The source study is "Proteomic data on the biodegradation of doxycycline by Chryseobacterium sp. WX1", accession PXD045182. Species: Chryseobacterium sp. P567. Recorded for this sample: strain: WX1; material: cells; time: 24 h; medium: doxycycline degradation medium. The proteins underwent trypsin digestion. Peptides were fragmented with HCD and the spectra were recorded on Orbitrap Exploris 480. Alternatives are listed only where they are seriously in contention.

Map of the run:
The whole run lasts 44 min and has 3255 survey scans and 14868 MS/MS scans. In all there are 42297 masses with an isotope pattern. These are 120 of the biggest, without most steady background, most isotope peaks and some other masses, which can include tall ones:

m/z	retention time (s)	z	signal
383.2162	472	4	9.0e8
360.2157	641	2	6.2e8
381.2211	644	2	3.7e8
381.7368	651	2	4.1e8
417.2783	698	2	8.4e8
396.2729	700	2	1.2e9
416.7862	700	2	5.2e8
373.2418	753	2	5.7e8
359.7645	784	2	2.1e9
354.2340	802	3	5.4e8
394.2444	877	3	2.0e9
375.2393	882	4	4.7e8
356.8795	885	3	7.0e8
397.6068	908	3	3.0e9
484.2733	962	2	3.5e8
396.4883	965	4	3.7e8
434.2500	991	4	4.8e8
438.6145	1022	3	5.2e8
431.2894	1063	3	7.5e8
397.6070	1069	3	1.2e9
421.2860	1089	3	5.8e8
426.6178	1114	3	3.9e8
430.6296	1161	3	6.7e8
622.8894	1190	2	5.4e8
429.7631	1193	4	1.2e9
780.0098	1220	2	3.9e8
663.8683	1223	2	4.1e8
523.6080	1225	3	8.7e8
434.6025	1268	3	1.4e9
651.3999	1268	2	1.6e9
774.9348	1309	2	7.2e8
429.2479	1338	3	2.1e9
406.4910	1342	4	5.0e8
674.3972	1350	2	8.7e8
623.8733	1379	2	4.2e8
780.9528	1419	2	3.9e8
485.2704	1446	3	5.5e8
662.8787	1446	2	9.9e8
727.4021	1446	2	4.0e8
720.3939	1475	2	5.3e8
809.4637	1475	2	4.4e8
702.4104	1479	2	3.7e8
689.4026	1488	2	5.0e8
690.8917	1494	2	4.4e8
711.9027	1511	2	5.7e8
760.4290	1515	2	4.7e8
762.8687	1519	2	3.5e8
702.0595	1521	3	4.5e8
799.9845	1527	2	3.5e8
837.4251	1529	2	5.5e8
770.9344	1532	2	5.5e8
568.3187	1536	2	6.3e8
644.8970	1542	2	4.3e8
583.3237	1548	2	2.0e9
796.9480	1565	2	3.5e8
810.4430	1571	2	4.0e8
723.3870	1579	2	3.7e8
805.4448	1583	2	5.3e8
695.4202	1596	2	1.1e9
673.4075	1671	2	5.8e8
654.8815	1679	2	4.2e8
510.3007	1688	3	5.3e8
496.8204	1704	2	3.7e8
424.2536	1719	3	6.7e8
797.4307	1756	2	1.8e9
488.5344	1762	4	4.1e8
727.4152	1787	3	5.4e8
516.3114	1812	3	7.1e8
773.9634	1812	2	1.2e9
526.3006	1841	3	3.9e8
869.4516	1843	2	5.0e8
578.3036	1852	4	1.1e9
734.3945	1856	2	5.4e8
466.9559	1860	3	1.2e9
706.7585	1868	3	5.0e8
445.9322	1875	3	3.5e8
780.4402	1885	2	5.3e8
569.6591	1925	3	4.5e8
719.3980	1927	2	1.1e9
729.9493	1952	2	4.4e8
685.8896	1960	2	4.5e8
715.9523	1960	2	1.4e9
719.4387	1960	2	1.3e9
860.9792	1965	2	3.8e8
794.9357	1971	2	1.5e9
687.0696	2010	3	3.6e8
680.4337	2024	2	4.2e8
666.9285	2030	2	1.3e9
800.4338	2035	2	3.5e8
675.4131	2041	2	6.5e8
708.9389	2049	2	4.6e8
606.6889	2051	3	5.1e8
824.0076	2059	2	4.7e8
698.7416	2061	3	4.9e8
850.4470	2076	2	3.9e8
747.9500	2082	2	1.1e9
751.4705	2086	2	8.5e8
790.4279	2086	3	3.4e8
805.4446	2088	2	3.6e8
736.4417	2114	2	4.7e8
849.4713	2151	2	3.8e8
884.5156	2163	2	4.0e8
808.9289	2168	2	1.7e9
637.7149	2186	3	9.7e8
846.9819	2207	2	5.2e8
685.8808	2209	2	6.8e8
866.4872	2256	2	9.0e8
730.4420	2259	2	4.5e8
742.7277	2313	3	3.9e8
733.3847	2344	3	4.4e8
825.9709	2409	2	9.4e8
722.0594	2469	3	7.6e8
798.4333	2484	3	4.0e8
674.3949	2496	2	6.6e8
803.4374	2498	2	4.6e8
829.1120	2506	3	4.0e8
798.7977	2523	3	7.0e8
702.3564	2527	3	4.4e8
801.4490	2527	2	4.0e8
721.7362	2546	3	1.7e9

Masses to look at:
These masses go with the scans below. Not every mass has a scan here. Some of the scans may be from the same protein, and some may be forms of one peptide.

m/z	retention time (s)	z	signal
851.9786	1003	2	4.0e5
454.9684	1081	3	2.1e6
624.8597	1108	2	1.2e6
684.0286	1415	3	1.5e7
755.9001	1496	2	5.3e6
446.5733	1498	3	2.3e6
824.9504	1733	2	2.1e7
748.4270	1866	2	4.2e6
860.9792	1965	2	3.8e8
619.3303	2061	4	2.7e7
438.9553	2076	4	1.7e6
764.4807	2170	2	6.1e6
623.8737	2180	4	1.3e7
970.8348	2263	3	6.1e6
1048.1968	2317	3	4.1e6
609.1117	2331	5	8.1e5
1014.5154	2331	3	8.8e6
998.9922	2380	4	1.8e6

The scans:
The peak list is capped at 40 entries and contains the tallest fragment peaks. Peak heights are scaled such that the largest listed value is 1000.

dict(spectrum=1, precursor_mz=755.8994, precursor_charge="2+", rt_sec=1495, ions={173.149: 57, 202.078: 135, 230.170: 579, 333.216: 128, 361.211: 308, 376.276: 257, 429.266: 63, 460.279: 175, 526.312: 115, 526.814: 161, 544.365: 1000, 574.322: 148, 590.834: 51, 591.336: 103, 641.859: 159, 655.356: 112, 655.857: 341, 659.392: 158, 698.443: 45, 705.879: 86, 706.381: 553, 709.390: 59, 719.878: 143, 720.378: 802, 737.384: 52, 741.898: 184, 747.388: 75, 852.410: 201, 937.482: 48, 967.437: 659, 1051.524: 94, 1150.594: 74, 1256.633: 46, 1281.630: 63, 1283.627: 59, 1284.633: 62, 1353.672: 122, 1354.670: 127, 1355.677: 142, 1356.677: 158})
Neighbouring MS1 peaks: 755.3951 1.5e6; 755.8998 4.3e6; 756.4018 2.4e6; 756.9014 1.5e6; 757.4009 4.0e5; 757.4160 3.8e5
Sequence: [TMT6plex]-MVNYDDPAK[TMT6plex]
Reliability: high, 99%
From: VOC family protein (EU348_02950, A0A411DIH7, Chryseobacterium indologenes)
Explained peaks: 230.170 cleaved tag; 333.216 a1; 361.211 b1; 376.276 y1; 460.279 b2; 544.365 y3; 574.322 b3; 659.392 y4; 709.390 a4; 737.384 b4; 747.388 precursor-NH3++; 852.410 b5; 937.482 y6; 967.437 b6; 1051.524 y7; 1150.594 y8

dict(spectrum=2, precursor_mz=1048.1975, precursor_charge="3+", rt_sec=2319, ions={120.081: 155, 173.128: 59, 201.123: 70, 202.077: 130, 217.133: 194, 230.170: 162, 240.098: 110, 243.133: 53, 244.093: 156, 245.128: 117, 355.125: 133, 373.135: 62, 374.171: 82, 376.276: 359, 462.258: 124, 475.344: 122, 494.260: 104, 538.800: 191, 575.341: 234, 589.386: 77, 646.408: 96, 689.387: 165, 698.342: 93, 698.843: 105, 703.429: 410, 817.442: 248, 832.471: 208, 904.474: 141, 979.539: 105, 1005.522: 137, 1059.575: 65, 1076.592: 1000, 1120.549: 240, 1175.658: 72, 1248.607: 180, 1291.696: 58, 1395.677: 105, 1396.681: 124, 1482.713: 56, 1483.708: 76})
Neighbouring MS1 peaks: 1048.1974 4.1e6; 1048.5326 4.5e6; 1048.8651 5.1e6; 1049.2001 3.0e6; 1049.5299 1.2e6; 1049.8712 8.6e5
Sequence: [TMT6plex]-TMINQSTDQFSLEQDVPFEGGNVK[TMT6plex]
Reliability: high, 99%
From: Uncharacterized protein (EU348_16825, A0A411DQW5, Chryseobacterium indologenes)
Explained peaks: 120.081 imm F; 173.128 SL-CO internal; 201.123 SL internal; 217.133 PF-CO internal; 230.170 cleaved tag; 243.133 LE internal; 244.093 DQ internal; 245.128 PF internal; 355.125 EQD-H2O internal; 373.135 EQD internal; 374.171 PFE internal; 376.276 y1; 462.258 b2; 475.344 y2; 538.800 y8++; 575.341 b3; 589.386 y3; 646.408 y4; 689.387 b4; 703.429 y5; 817.442 b5; 832.471 y6; 904.474 b6; 979.539 y7; 1005.522 b7; 1059.575 y8-NH3; 1076.592 y8; 1120.549 b8; 1175.658 y9; 1248.607 b9; 1395.677 b10; 1396.681 b10 13C; 1482.713 b11; 1483.708 b11 13C

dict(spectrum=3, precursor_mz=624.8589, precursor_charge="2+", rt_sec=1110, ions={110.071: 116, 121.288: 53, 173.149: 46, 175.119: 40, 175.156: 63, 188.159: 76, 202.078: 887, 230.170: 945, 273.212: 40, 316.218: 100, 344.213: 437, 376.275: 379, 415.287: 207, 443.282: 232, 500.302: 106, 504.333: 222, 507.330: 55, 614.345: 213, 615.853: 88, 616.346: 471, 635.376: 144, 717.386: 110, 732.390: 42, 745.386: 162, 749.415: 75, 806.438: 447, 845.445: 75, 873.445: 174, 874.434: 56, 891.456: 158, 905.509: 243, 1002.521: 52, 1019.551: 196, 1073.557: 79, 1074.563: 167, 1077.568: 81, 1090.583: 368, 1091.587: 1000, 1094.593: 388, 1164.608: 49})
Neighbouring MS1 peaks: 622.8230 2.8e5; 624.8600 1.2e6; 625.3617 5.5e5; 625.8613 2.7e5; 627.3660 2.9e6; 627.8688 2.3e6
Sequence: [TMT6plex]-NVGNMQK[TMT6plex]
Reliability: high, 99%
From: Efflux RND transporter periplasmic adaptor subunit (EU348_05145, A0A411DJS4, Chryseobacterium indologenes)
Explained peaks: 230.170 cleaved tag; 316.218 a1; 344.213 b1; 376.275 y1; 415.287 a2; 443.282 b2; 500.302 b3; 504.333 y2; 614.345 b4; 615.853 precursor-H2O++; 616.346 precursor-NH3++; 635.376 y3; 717.386 a5; 732.390 y4-NH3; 745.386 b5; 749.415 y4; 806.438 y5; 845.445 a6; 873.445 b6; 905.509 y6

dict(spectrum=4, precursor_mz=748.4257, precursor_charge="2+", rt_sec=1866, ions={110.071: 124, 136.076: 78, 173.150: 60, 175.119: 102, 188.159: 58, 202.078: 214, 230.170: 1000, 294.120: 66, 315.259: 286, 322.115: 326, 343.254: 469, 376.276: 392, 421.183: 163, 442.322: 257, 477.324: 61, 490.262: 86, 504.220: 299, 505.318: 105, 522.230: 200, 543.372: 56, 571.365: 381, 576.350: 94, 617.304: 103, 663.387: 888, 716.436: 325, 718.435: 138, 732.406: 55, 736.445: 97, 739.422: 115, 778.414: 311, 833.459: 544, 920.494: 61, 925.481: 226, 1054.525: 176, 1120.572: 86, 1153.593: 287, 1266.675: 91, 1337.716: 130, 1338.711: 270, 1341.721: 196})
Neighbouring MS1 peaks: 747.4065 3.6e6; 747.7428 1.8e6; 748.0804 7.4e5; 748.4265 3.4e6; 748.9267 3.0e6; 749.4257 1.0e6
Sequence: [TMT6plex]-IVEFN[Deamidated]SAEK[TMT6plex]
Reliability: high, 99%
From: Vgr family protein (EU348_04380, A0A411DJ85, Chryseobacterium indologenes)
Explained peaks: 230.170 cleaved tag; 315.259 a1; 343.254 b1; 376.276 y1; 442.322 b2; 505.318 y2; 543.372 a3; 571.365 b3; 576.350 y3; 663.387 y4; 718.435 b4; 739.422 precursor-H2O++; 778.414 y5; 833.459 b5; 920.494 b6; 925.481 y6; 1054.525 y7; 1120.572 b8; 1153.593 y8

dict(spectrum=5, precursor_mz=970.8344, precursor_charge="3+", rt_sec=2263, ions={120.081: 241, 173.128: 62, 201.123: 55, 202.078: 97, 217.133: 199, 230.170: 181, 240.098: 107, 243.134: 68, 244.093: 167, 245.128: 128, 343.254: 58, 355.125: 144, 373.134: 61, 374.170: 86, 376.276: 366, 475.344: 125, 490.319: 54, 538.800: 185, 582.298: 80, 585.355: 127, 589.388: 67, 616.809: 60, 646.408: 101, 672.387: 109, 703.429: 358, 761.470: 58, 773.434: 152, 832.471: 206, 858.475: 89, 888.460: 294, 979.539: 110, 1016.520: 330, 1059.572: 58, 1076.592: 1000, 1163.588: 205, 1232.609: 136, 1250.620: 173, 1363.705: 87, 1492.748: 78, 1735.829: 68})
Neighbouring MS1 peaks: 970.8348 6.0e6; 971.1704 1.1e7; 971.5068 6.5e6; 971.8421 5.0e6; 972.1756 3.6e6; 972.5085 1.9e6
Compared with scan 2, the neutral mass is about 232.09 Da lighter. Shared peaks include that scan's y2, y3, y4, y5, y6, y7, y8 and y8++. Shifted by that mass: scan 2's b3 to 343.254 (b1 here), b5 to 585.355 (b3 here), b6 to 672.387 (b4 here), b7 to 773.434 (b5 here), b8 to 888.460 (b6 here).
Sequence: [TMT6plex]-INQSTDQFSLEQDVPFEGGNVK[TMT6plex]
Reliability: high, 99%
From: Uncharacterized protein (EU348_16825, A0A411DQW5, Chryseobacterium indologenes)
Explained peaks: 120.081 imm F; 173.128 SL-CO internal; 201.123 SL internal; 217.133 PF-CO internal; 230.170 cleaved tag; 243.134 LE internal; 244.093 DQ internal; 245.128 PF internal; 343.254 b1; 355.125 EQD-H2O internal; 373.134 EQD internal; 374.170 PFE internal; 376.276 y1; 475.344 y2; 538.800 y8++; 585.355 b3; 589.388 y3; 646.408 y4; 672.387 b4; 703.429 y5; 773.434 b5; 832.471 y6; 888.460 b6; 979.539 y7; 1016.520 b7; 1059.572 y8-NH3; 1076.592 y8; 1163.588 b8; 1232.609 b9-H2O; 1250.620 b9; 1363.705 b10; 1492.748 b11; 1735.829 b13

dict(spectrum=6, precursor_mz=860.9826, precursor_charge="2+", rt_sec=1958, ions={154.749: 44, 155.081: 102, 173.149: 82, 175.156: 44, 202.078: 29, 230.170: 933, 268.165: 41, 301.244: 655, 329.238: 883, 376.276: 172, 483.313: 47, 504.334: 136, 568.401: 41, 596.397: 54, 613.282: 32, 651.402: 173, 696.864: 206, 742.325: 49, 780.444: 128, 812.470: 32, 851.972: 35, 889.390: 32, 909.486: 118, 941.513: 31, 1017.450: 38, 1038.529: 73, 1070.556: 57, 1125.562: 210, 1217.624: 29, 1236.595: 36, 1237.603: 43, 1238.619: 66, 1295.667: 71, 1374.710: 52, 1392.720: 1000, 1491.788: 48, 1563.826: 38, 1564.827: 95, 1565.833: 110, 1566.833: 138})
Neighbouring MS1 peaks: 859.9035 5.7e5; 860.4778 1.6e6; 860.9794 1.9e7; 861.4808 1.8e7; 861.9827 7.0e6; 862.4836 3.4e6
Sequence: [TMT6plex]-VPGISEEEFQK[TMT6plex]
Reliability: high, 99%
From: OsmC family peroxiredoxin (EU348_17860, A0A411DRE4, Chryseobacterium indologenes)
Explained peaks: 155.081 PG internal; 230.170 cleaved tag; 268.165 PGI internal; 301.244 a1; 329.238 b1; 376.276 y1; 483.313 b3; 504.334 y2; 568.401 a4; 596.397 b4; 613.282 PGISEE internal; 651.402 y3; 696.864 y10++; 780.444 y4; 812.470 b6; 851.972 precursor-H2O++; 909.486 y5; 941.513 b7; 1038.529 y6; 1070.556 b8; 1125.562 y7; 1217.624 b9; 1295.667 y9; 1374.710 y10-H2O; 1392.720 y10

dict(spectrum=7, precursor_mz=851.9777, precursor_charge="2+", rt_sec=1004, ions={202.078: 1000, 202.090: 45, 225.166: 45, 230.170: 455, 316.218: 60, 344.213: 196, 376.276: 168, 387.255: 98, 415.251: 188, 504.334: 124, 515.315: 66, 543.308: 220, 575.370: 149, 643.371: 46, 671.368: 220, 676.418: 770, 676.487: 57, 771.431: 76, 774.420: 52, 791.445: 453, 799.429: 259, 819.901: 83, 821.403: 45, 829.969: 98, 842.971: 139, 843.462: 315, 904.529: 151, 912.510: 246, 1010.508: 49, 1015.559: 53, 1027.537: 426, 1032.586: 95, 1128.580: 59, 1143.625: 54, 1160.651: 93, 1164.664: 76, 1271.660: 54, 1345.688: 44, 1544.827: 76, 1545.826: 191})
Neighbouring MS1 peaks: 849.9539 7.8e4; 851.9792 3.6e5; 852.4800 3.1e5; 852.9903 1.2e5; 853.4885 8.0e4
Sequence: [TMT6plex]-NAQQQLN[Deamidated]TAQK[TMT6plex]
Reliability: high, 99%
From: Efflux RND transporter periplasmic adaptor subunit (EU348_05145, A0A411DJS4, Chryseobacterium indologenes)
Explained peaks: 230.170 cleaved tag; 316.218 a1; 344.213 b1; 376.276 y1; 387.255 a2; 415.251 b2; 504.334 y2; 515.315 a3; 543.308 b3; 575.370 y3; 643.371 a4; 671.368 b4; 676.418 y4; 771.431 a5; 774.420 y5-NH3; 791.445 y5; 799.429 b5; 842.971 precursor-H2O++; 843.462 precursor-NH3++; 904.529 y6; 912.510 b6; 1010.508 b7-NH3; 1015.559 y7-NH3; 1027.537 b7; 1032.586 y7; 1128.580 b8; 1143.625 y8-NH3; 1160.651 y8

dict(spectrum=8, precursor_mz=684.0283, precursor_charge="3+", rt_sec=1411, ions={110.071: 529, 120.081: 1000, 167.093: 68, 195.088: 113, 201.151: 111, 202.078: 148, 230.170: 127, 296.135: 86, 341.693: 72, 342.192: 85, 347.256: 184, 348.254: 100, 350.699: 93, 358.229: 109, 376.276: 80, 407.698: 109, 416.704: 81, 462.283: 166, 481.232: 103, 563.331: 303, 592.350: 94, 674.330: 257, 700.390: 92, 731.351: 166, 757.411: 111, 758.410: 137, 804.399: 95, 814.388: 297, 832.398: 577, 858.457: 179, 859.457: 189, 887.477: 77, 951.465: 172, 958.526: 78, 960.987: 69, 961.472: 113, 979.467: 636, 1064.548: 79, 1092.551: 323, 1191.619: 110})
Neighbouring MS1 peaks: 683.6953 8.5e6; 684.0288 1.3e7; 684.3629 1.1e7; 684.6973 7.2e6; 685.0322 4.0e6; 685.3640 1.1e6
Sequence: [TMT6plex]-QSNDGTFLATGHTDK[TMT6plex]
Reliability: medium, 75%
Explained peaks: 110.071 imm H; 120.081 imm F; 167.093 GH-CO internal; 195.088 GH internal; 230.170 cleaved tag; 296.135 TGH internal; 358.229 b1; 376.276 y1; 592.350 y3; 674.330 b4; 731.351 b5; 804.399 a6; 814.388 b6-H2O; 832.398 b6; 887.477 y6; 979.467 b7; 1092.551 b8

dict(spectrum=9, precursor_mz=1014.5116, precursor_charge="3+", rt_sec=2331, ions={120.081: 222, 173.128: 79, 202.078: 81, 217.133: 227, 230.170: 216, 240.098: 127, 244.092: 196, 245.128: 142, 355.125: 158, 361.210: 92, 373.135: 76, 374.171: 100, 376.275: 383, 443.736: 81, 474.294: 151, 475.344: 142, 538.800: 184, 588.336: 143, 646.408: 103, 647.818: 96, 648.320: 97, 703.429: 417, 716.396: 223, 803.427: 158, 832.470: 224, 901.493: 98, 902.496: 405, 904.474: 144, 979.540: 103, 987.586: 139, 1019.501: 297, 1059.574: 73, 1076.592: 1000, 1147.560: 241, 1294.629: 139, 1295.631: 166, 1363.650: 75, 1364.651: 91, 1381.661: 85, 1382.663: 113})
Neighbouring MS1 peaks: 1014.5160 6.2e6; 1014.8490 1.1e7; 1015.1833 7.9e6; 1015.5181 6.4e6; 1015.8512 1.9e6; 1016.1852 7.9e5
Relative to scan 2, this peptide measures about 101.06 Da lighter. Recurring here: scan 2's y1, y2, y4, y5, y6, y7, y8 and y8++. Shifted by that mass: that scan's b2 to 361.210 (b1 here), b3 to 474.294 (b2 here), b4 to 588.336 (b3 here), b5 to 716.396 (b4 here), b6 to 803.427 (b5 here).
Sequence: [TMT6plex]-MINQSTDQFSLEQDVPFEGGNVK[TMT6plex]
Reliability: high, 99%
From: Uncharacterized protein (EU348_16825, A0A411DQW5, Chryseobacterium indologenes)
Explained peaks: 120.081 imm F; 217.133 PF-CO internal; 230.170 cleaved tag; 244.092 DQ internal; 245.128 PF internal; 355.125 EQD-H2O internal; 361.210 b1; 373.135 EQD internal; 374.171 PFE internal; 376.275 y1; 474.294 b2; 475.344 y2; 538.800 y8++; 588.336 b3; 646.408 y4; 703.429 y5; 716.396 b4; 803.427 b5; 832.470 y6; 904.474 b6; 979.540 y7; 1019.501 b7; 1059.574 y8-NH3; 1076.592 y8; 1147.560 b8; 1294.629 b9; 1295.631 b9 13C; 1363.650 b10-H2O; 1364.651 b10-H2O 13C; 1381.661 b10; 1382.663 b10 13C

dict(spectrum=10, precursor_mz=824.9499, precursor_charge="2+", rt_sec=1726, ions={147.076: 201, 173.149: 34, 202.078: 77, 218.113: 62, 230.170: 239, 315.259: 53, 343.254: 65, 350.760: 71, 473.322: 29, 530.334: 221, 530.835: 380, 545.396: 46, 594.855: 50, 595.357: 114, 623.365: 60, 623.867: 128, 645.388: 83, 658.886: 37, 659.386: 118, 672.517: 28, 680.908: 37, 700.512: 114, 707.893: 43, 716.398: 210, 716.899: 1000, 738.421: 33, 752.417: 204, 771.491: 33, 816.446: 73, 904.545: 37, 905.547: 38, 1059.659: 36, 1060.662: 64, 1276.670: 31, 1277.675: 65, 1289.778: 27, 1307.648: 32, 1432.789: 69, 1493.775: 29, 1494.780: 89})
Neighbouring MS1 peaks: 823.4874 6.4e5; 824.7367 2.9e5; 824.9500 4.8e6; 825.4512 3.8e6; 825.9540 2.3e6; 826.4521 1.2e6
Sequence: [TMT6plex]-IK[TMT6plex]PFDEGADAQ
Reliability: high, 99%
From: Uncharacterized protein (EU348_16825, A0A411DQW5, Chryseobacterium indologenes)
Explained peaks: 147.076 y1; 218.113 y2; 230.170 cleaved tag; 315.259 a1; 343.254 b1; 530.334 b5++; 594.855 b6++; 623.365 b7++; 658.886 b8++; 672.517 a2; 700.512 b2; 716.398 b9++; 1059.659 b5

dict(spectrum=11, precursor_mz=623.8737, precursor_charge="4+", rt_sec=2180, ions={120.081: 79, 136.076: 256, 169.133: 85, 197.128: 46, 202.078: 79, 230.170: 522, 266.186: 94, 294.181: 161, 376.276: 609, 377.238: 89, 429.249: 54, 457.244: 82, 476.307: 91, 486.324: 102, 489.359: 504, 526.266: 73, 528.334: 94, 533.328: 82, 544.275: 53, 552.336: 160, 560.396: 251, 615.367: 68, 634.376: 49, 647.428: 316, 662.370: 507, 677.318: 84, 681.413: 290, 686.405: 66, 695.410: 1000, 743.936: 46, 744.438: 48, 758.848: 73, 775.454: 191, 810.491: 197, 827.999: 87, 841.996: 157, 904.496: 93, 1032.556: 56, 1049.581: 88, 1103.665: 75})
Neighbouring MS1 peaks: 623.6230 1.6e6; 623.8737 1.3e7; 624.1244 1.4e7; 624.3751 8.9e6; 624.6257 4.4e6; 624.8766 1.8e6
Sequence: [TMT6plex]-FVGEIEQK[TMT6plex]PPVYSAIK[TMT6plex]
Reliability: high, 99%
From: tRNA pseudouridine synthase B (truB, A0A411DLJ5, Chryseobacterium indologenes)
Explained peaks: 120.081 imm F; 136.076 imm Y; 169.133 PV-CO internal; 197.128 PV internal; 230.170 cleaved tag; 294.181 PPV internal; 376.276 y1; 377.238 b1; 457.244 PPVY internal; 476.307 b2; 486.324 QK[TMT6plex] internal; 489.359 y2; 533.328 b3; 544.275 PPVYS internal; 552.336 y8++; 560.396 y3; 615.367 EQK[TMT6plex] internal; 634.376 a4; 647.428 y4; 662.370 b4; 686.405 b8-H2O++; 695.410 b8++; 743.936 b9++; 744.438 b9++ 13C; 775.454 b5; 810.491 y5; 841.996 b11++; 904.496 b6; 1032.556 b7; 1103.665 y8

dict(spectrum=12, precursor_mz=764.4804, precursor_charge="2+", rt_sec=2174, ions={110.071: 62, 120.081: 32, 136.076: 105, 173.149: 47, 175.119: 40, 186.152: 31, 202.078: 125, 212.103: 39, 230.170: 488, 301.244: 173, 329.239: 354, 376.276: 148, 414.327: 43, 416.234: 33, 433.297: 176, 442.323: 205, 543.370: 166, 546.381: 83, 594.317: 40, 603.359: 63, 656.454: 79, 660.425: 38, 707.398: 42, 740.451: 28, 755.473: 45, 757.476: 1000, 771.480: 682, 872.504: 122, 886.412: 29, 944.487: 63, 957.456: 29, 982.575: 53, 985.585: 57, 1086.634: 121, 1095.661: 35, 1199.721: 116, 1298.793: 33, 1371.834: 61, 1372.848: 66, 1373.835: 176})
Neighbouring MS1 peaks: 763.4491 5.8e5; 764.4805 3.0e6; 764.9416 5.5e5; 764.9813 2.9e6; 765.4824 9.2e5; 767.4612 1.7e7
Sequence: [TMT6plex]-VITLDPNIGK[TMT6plex]
Reliability: high, 99%
From: OsmC family peroxiredoxin (EU348_17860, A0A411DRE4, Chryseobacterium indologenes)
Explained peaks: 212.103 PN internal; 230.170 cleaved tag; 301.244 a1; 329.239 b1; 376.276 y1; 414.327 a2; 433.297 y2; 442.323 b2; 543.370 b3; 546.381 y3; 656.454 b4; 660.425 y4; 740.451 y5-NH3; 755.473 precursor-H2O++; 757.476 y5; 771.480 b5; 872.504 y6; 982.575 b7; 985.585 y7; 1086.634 y8; 1095.661 b8; 1199.721 y9

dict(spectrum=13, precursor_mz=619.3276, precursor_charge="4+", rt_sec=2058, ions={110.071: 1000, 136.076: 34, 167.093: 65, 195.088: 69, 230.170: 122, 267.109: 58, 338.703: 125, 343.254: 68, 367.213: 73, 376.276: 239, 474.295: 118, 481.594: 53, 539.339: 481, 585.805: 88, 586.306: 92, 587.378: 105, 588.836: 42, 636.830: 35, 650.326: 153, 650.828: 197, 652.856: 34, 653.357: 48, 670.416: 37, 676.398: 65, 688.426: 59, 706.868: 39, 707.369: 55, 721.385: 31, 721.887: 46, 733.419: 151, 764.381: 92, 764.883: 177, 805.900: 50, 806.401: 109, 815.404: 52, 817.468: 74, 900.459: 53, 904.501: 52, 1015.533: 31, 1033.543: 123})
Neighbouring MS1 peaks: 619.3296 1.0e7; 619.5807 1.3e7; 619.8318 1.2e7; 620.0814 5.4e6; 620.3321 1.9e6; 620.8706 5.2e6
Sequence: [TMT6plex]-IMITESEHEIDTIGHYK[TMT6plex]
Reliability: high, 99%
From: Vgr family protein (EU348_04380, A0A411DJ85, Chryseobacterium indologenes)
Explained peaks: 110.071 imm H; 136.076 imm Y; 167.093 GH-CO internal; 195.088 GH internal; 230.170 cleaved tag; 267.109 EH internal; 338.703 y3++; 343.254 b1; 367.213 y4++; 376.276 y1; 474.295 b2; 539.339 y2; 585.805 b8++; 586.306 b8++ 13C; 587.378 b3; 650.326 b9++; 650.828 b9++ 13C; 652.856 y9++; 653.357 y9++ 13C; 670.416 b4-H2O; 676.398 y3; 688.426 b4; 706.868 b10++; 707.369 b10++ 13C; 721.385 y10++; 721.887 y10++ 13C; 733.419 y4; 764.381 b11++; 805.900 b12-H2O++; 817.468 b5; 904.501 b6; 1015.533 b7-H2O; 1033.543 b7

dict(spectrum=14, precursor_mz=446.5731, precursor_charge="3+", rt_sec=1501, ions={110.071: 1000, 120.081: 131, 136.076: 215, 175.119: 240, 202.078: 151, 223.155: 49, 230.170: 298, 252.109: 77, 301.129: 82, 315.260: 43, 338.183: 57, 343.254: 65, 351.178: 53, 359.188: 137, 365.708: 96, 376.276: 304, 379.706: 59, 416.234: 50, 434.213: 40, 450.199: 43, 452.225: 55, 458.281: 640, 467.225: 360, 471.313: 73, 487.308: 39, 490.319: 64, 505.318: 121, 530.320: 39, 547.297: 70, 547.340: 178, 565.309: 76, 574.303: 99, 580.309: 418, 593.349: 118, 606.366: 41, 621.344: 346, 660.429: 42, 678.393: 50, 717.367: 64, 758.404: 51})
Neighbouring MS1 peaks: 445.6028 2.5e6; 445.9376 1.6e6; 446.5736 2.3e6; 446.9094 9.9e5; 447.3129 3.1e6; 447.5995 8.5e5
Sequence: [TMT6plex]-IDYHIYER
Reliability: low, 50%
Other candidates: [TMT6plex]-IDYHLYER, low, 50%
Leucine and isoleucine cannot be told apart here.
From: FAD-dependent monooxygenase (EG352_14250, A0AAD0YTT4, Chryseobacterium indologenes)
Explained peaks, taking the likeliest candidate: 110.071 imm H; 136.076 imm Y; 175.119 y1; 230.170 cleaved tag; 301.129 YH internal; 315.260 a1; 343.254 b1; 359.188 y5++; 379.706 b4++; 450.199 y3-NH3; 458.281 b2; 467.225 y3; 580.309 y4; 593.349 a3; 621.344 b3; 717.367 y5; 758.404 b4

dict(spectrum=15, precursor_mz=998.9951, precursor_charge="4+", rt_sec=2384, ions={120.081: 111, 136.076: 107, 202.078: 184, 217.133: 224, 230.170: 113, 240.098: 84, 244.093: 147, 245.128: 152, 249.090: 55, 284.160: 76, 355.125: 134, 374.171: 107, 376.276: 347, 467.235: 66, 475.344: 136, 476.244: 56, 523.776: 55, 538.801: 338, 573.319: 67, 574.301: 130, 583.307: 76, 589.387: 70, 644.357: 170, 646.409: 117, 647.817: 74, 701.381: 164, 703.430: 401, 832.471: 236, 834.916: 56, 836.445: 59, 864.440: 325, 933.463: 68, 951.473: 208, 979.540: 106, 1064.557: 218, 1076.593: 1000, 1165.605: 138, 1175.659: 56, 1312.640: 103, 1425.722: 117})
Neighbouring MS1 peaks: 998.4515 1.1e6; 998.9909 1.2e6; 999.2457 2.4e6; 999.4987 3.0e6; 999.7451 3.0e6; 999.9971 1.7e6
Relative to scan 2, the neutral mass is about 850.38 Da heavier. Shared peaks include that scan's y3, y4, y5, y6, y7, y8, y8++ and y9. Moved by the same mass: scan 2's b2 to 1312.640 (b10 here), b3 to 1425.722 (b11 here).
Sequence: [TMT6plex]-QNTAGYSLTM[Oxidation]INQSTDQFSLEQDVPFEGGNVK[TMT6plex]
Reliability: high, 99%
From: Uncharacterized protein (EU348_16825, A0A411DQW5, Chryseobacterium indologenes)
Explained peaks: 120.081 imm F; 136.076 imm Y; 217.133 PF-CO internal; 230.170 cleaved tag; 244.093 DQ internal; 245.128 PF internal; 249.090 TM[Oxidation] internal; 374.171 PFE internal; 376.276 y1; 475.344 y2; 538.801 y8++; 573.319 b3; 589.387 y3; 644.357 b4; 646.409 y4; 701.381 b5; 703.430 y5; 832.471 y6; 836.445 a6; 864.440 b6; 933.463 b7-H2O; 951.473 b7; 979.540 y7; 1064.557 b8; 1076.593 y8; 1165.605 b9; 1175.659 y9; 1312.640 b10; 1425.722 b11

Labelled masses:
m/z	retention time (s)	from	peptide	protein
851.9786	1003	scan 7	[TMT6plex]-NAQQQLN[Deamidated]TAQK[TMT6plex]	Efflux RND transporter periplasmic adaptor subunit (A0A411DJS4)
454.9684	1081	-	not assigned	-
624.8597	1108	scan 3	[TMT6plex]-NVGNMQK[TMT6plex]	Efflux RND transporter periplasmic adaptor subunit (A0A411DJS4)
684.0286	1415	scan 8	[TMT6plex]-QSNDGTFLATGHTDK[TMT6plex] (uncertain)	-
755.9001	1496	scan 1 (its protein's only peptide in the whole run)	[TMT6plex]-MVNYDDPAK[TMT6plex]	VOC family protein (A0A411DIH7) (rests on one peptide)
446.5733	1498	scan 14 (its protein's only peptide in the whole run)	[TMT6plex]-IDYHIYER (I or L uncertain)	FAD-dependent monooxygenase (A0AAD0YTT4) (rests on one peptide)
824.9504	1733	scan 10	[TMT6plex]-IK[TMT6plex]PFDEGADAQ	Uncharacterized protein (A0A411DQW5)
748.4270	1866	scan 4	[TMT6plex]-IVEFN[Deamidated]SAEK[TMT6plex]	Vgr family protein (A0A411DJ85)
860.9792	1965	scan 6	[TMT6plex]-VPGISEEEFQK[TMT6plex]	OsmC family peroxiredoxin (A0A411DRE4)
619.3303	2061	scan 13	[TMT6plex]-IMITESEHEIDTIGHYK[TMT6plex]	Vgr family protein (A0A411DJ85)
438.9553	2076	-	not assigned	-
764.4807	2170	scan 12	[TMT6plex]-VITLDPNIGK[TMT6plex]	OsmC family peroxiredoxin (A0A411DRE4)
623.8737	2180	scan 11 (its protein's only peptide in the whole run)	[TMT6plex]-FVGEIEQK[TMT6plex]PPVYSAIK[TMT6plex]	truB (rests on one peptide)
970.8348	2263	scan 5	[TMT6plex]-INQSTDQFSLEQDVPFEGGNVK[TMT6plex]	Uncharacterized protein (A0A411DQW5)
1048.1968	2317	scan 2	[TMT6plex]-TMINQSTDQFSLEQDVPFEGGNVK[TMT6plex]	Uncharacterized protein (A0A411DQW5)
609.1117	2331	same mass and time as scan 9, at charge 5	[TMT6plex]-MINQSTDQFSLEQDVPFEGGNVK[TMT6plex]	Uncharacterized protein (A0A411DQW5)
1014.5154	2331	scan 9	[TMT6plex]-MINQSTDQFSLEQDVPFEGGNVK[TMT6plex]	Uncharacterized protein (A0A411DQW5)
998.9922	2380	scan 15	[TMT6plex]-QNTAGYSLTM[Oxidation]INQSTDQFSLEQDVPFEGGNVK[TMT6plex]	Uncharacterized protein (A0A411DQW5)

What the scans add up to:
- Scans 2, 5, 9, 10 and 15: 5 peptides of Uncharacterized protein (EU348_16825, A0A411DQW5, Chryseobacterium indologenes). These scans cover residues 55-65 and 121-152 of its 163 residues.
- Scans 3 and 7: 2 peptides of Efflux RND transporter periplasmic adaptor subunit (EU348_05145, A0A411DJS4, Chryseobacterium indologenes). These scans cover residues 128-134 and 169-179 of its 405 residues.
- Scans 4 and 13: 2 peptides of Vgr family protein (EU348_04380, A0A411DJ85, Chryseobacterium indologenes). These scans cover residues 357-373 and 631-639 of its 643 residues.
- Scans 6 and 12: 2 peptides of OsmC family peroxiredoxin (EU348_17860, A0A411DRE4, Chryseobacterium indologenes). These scans cover residues 81-90 and 102-112 of its 139 residues.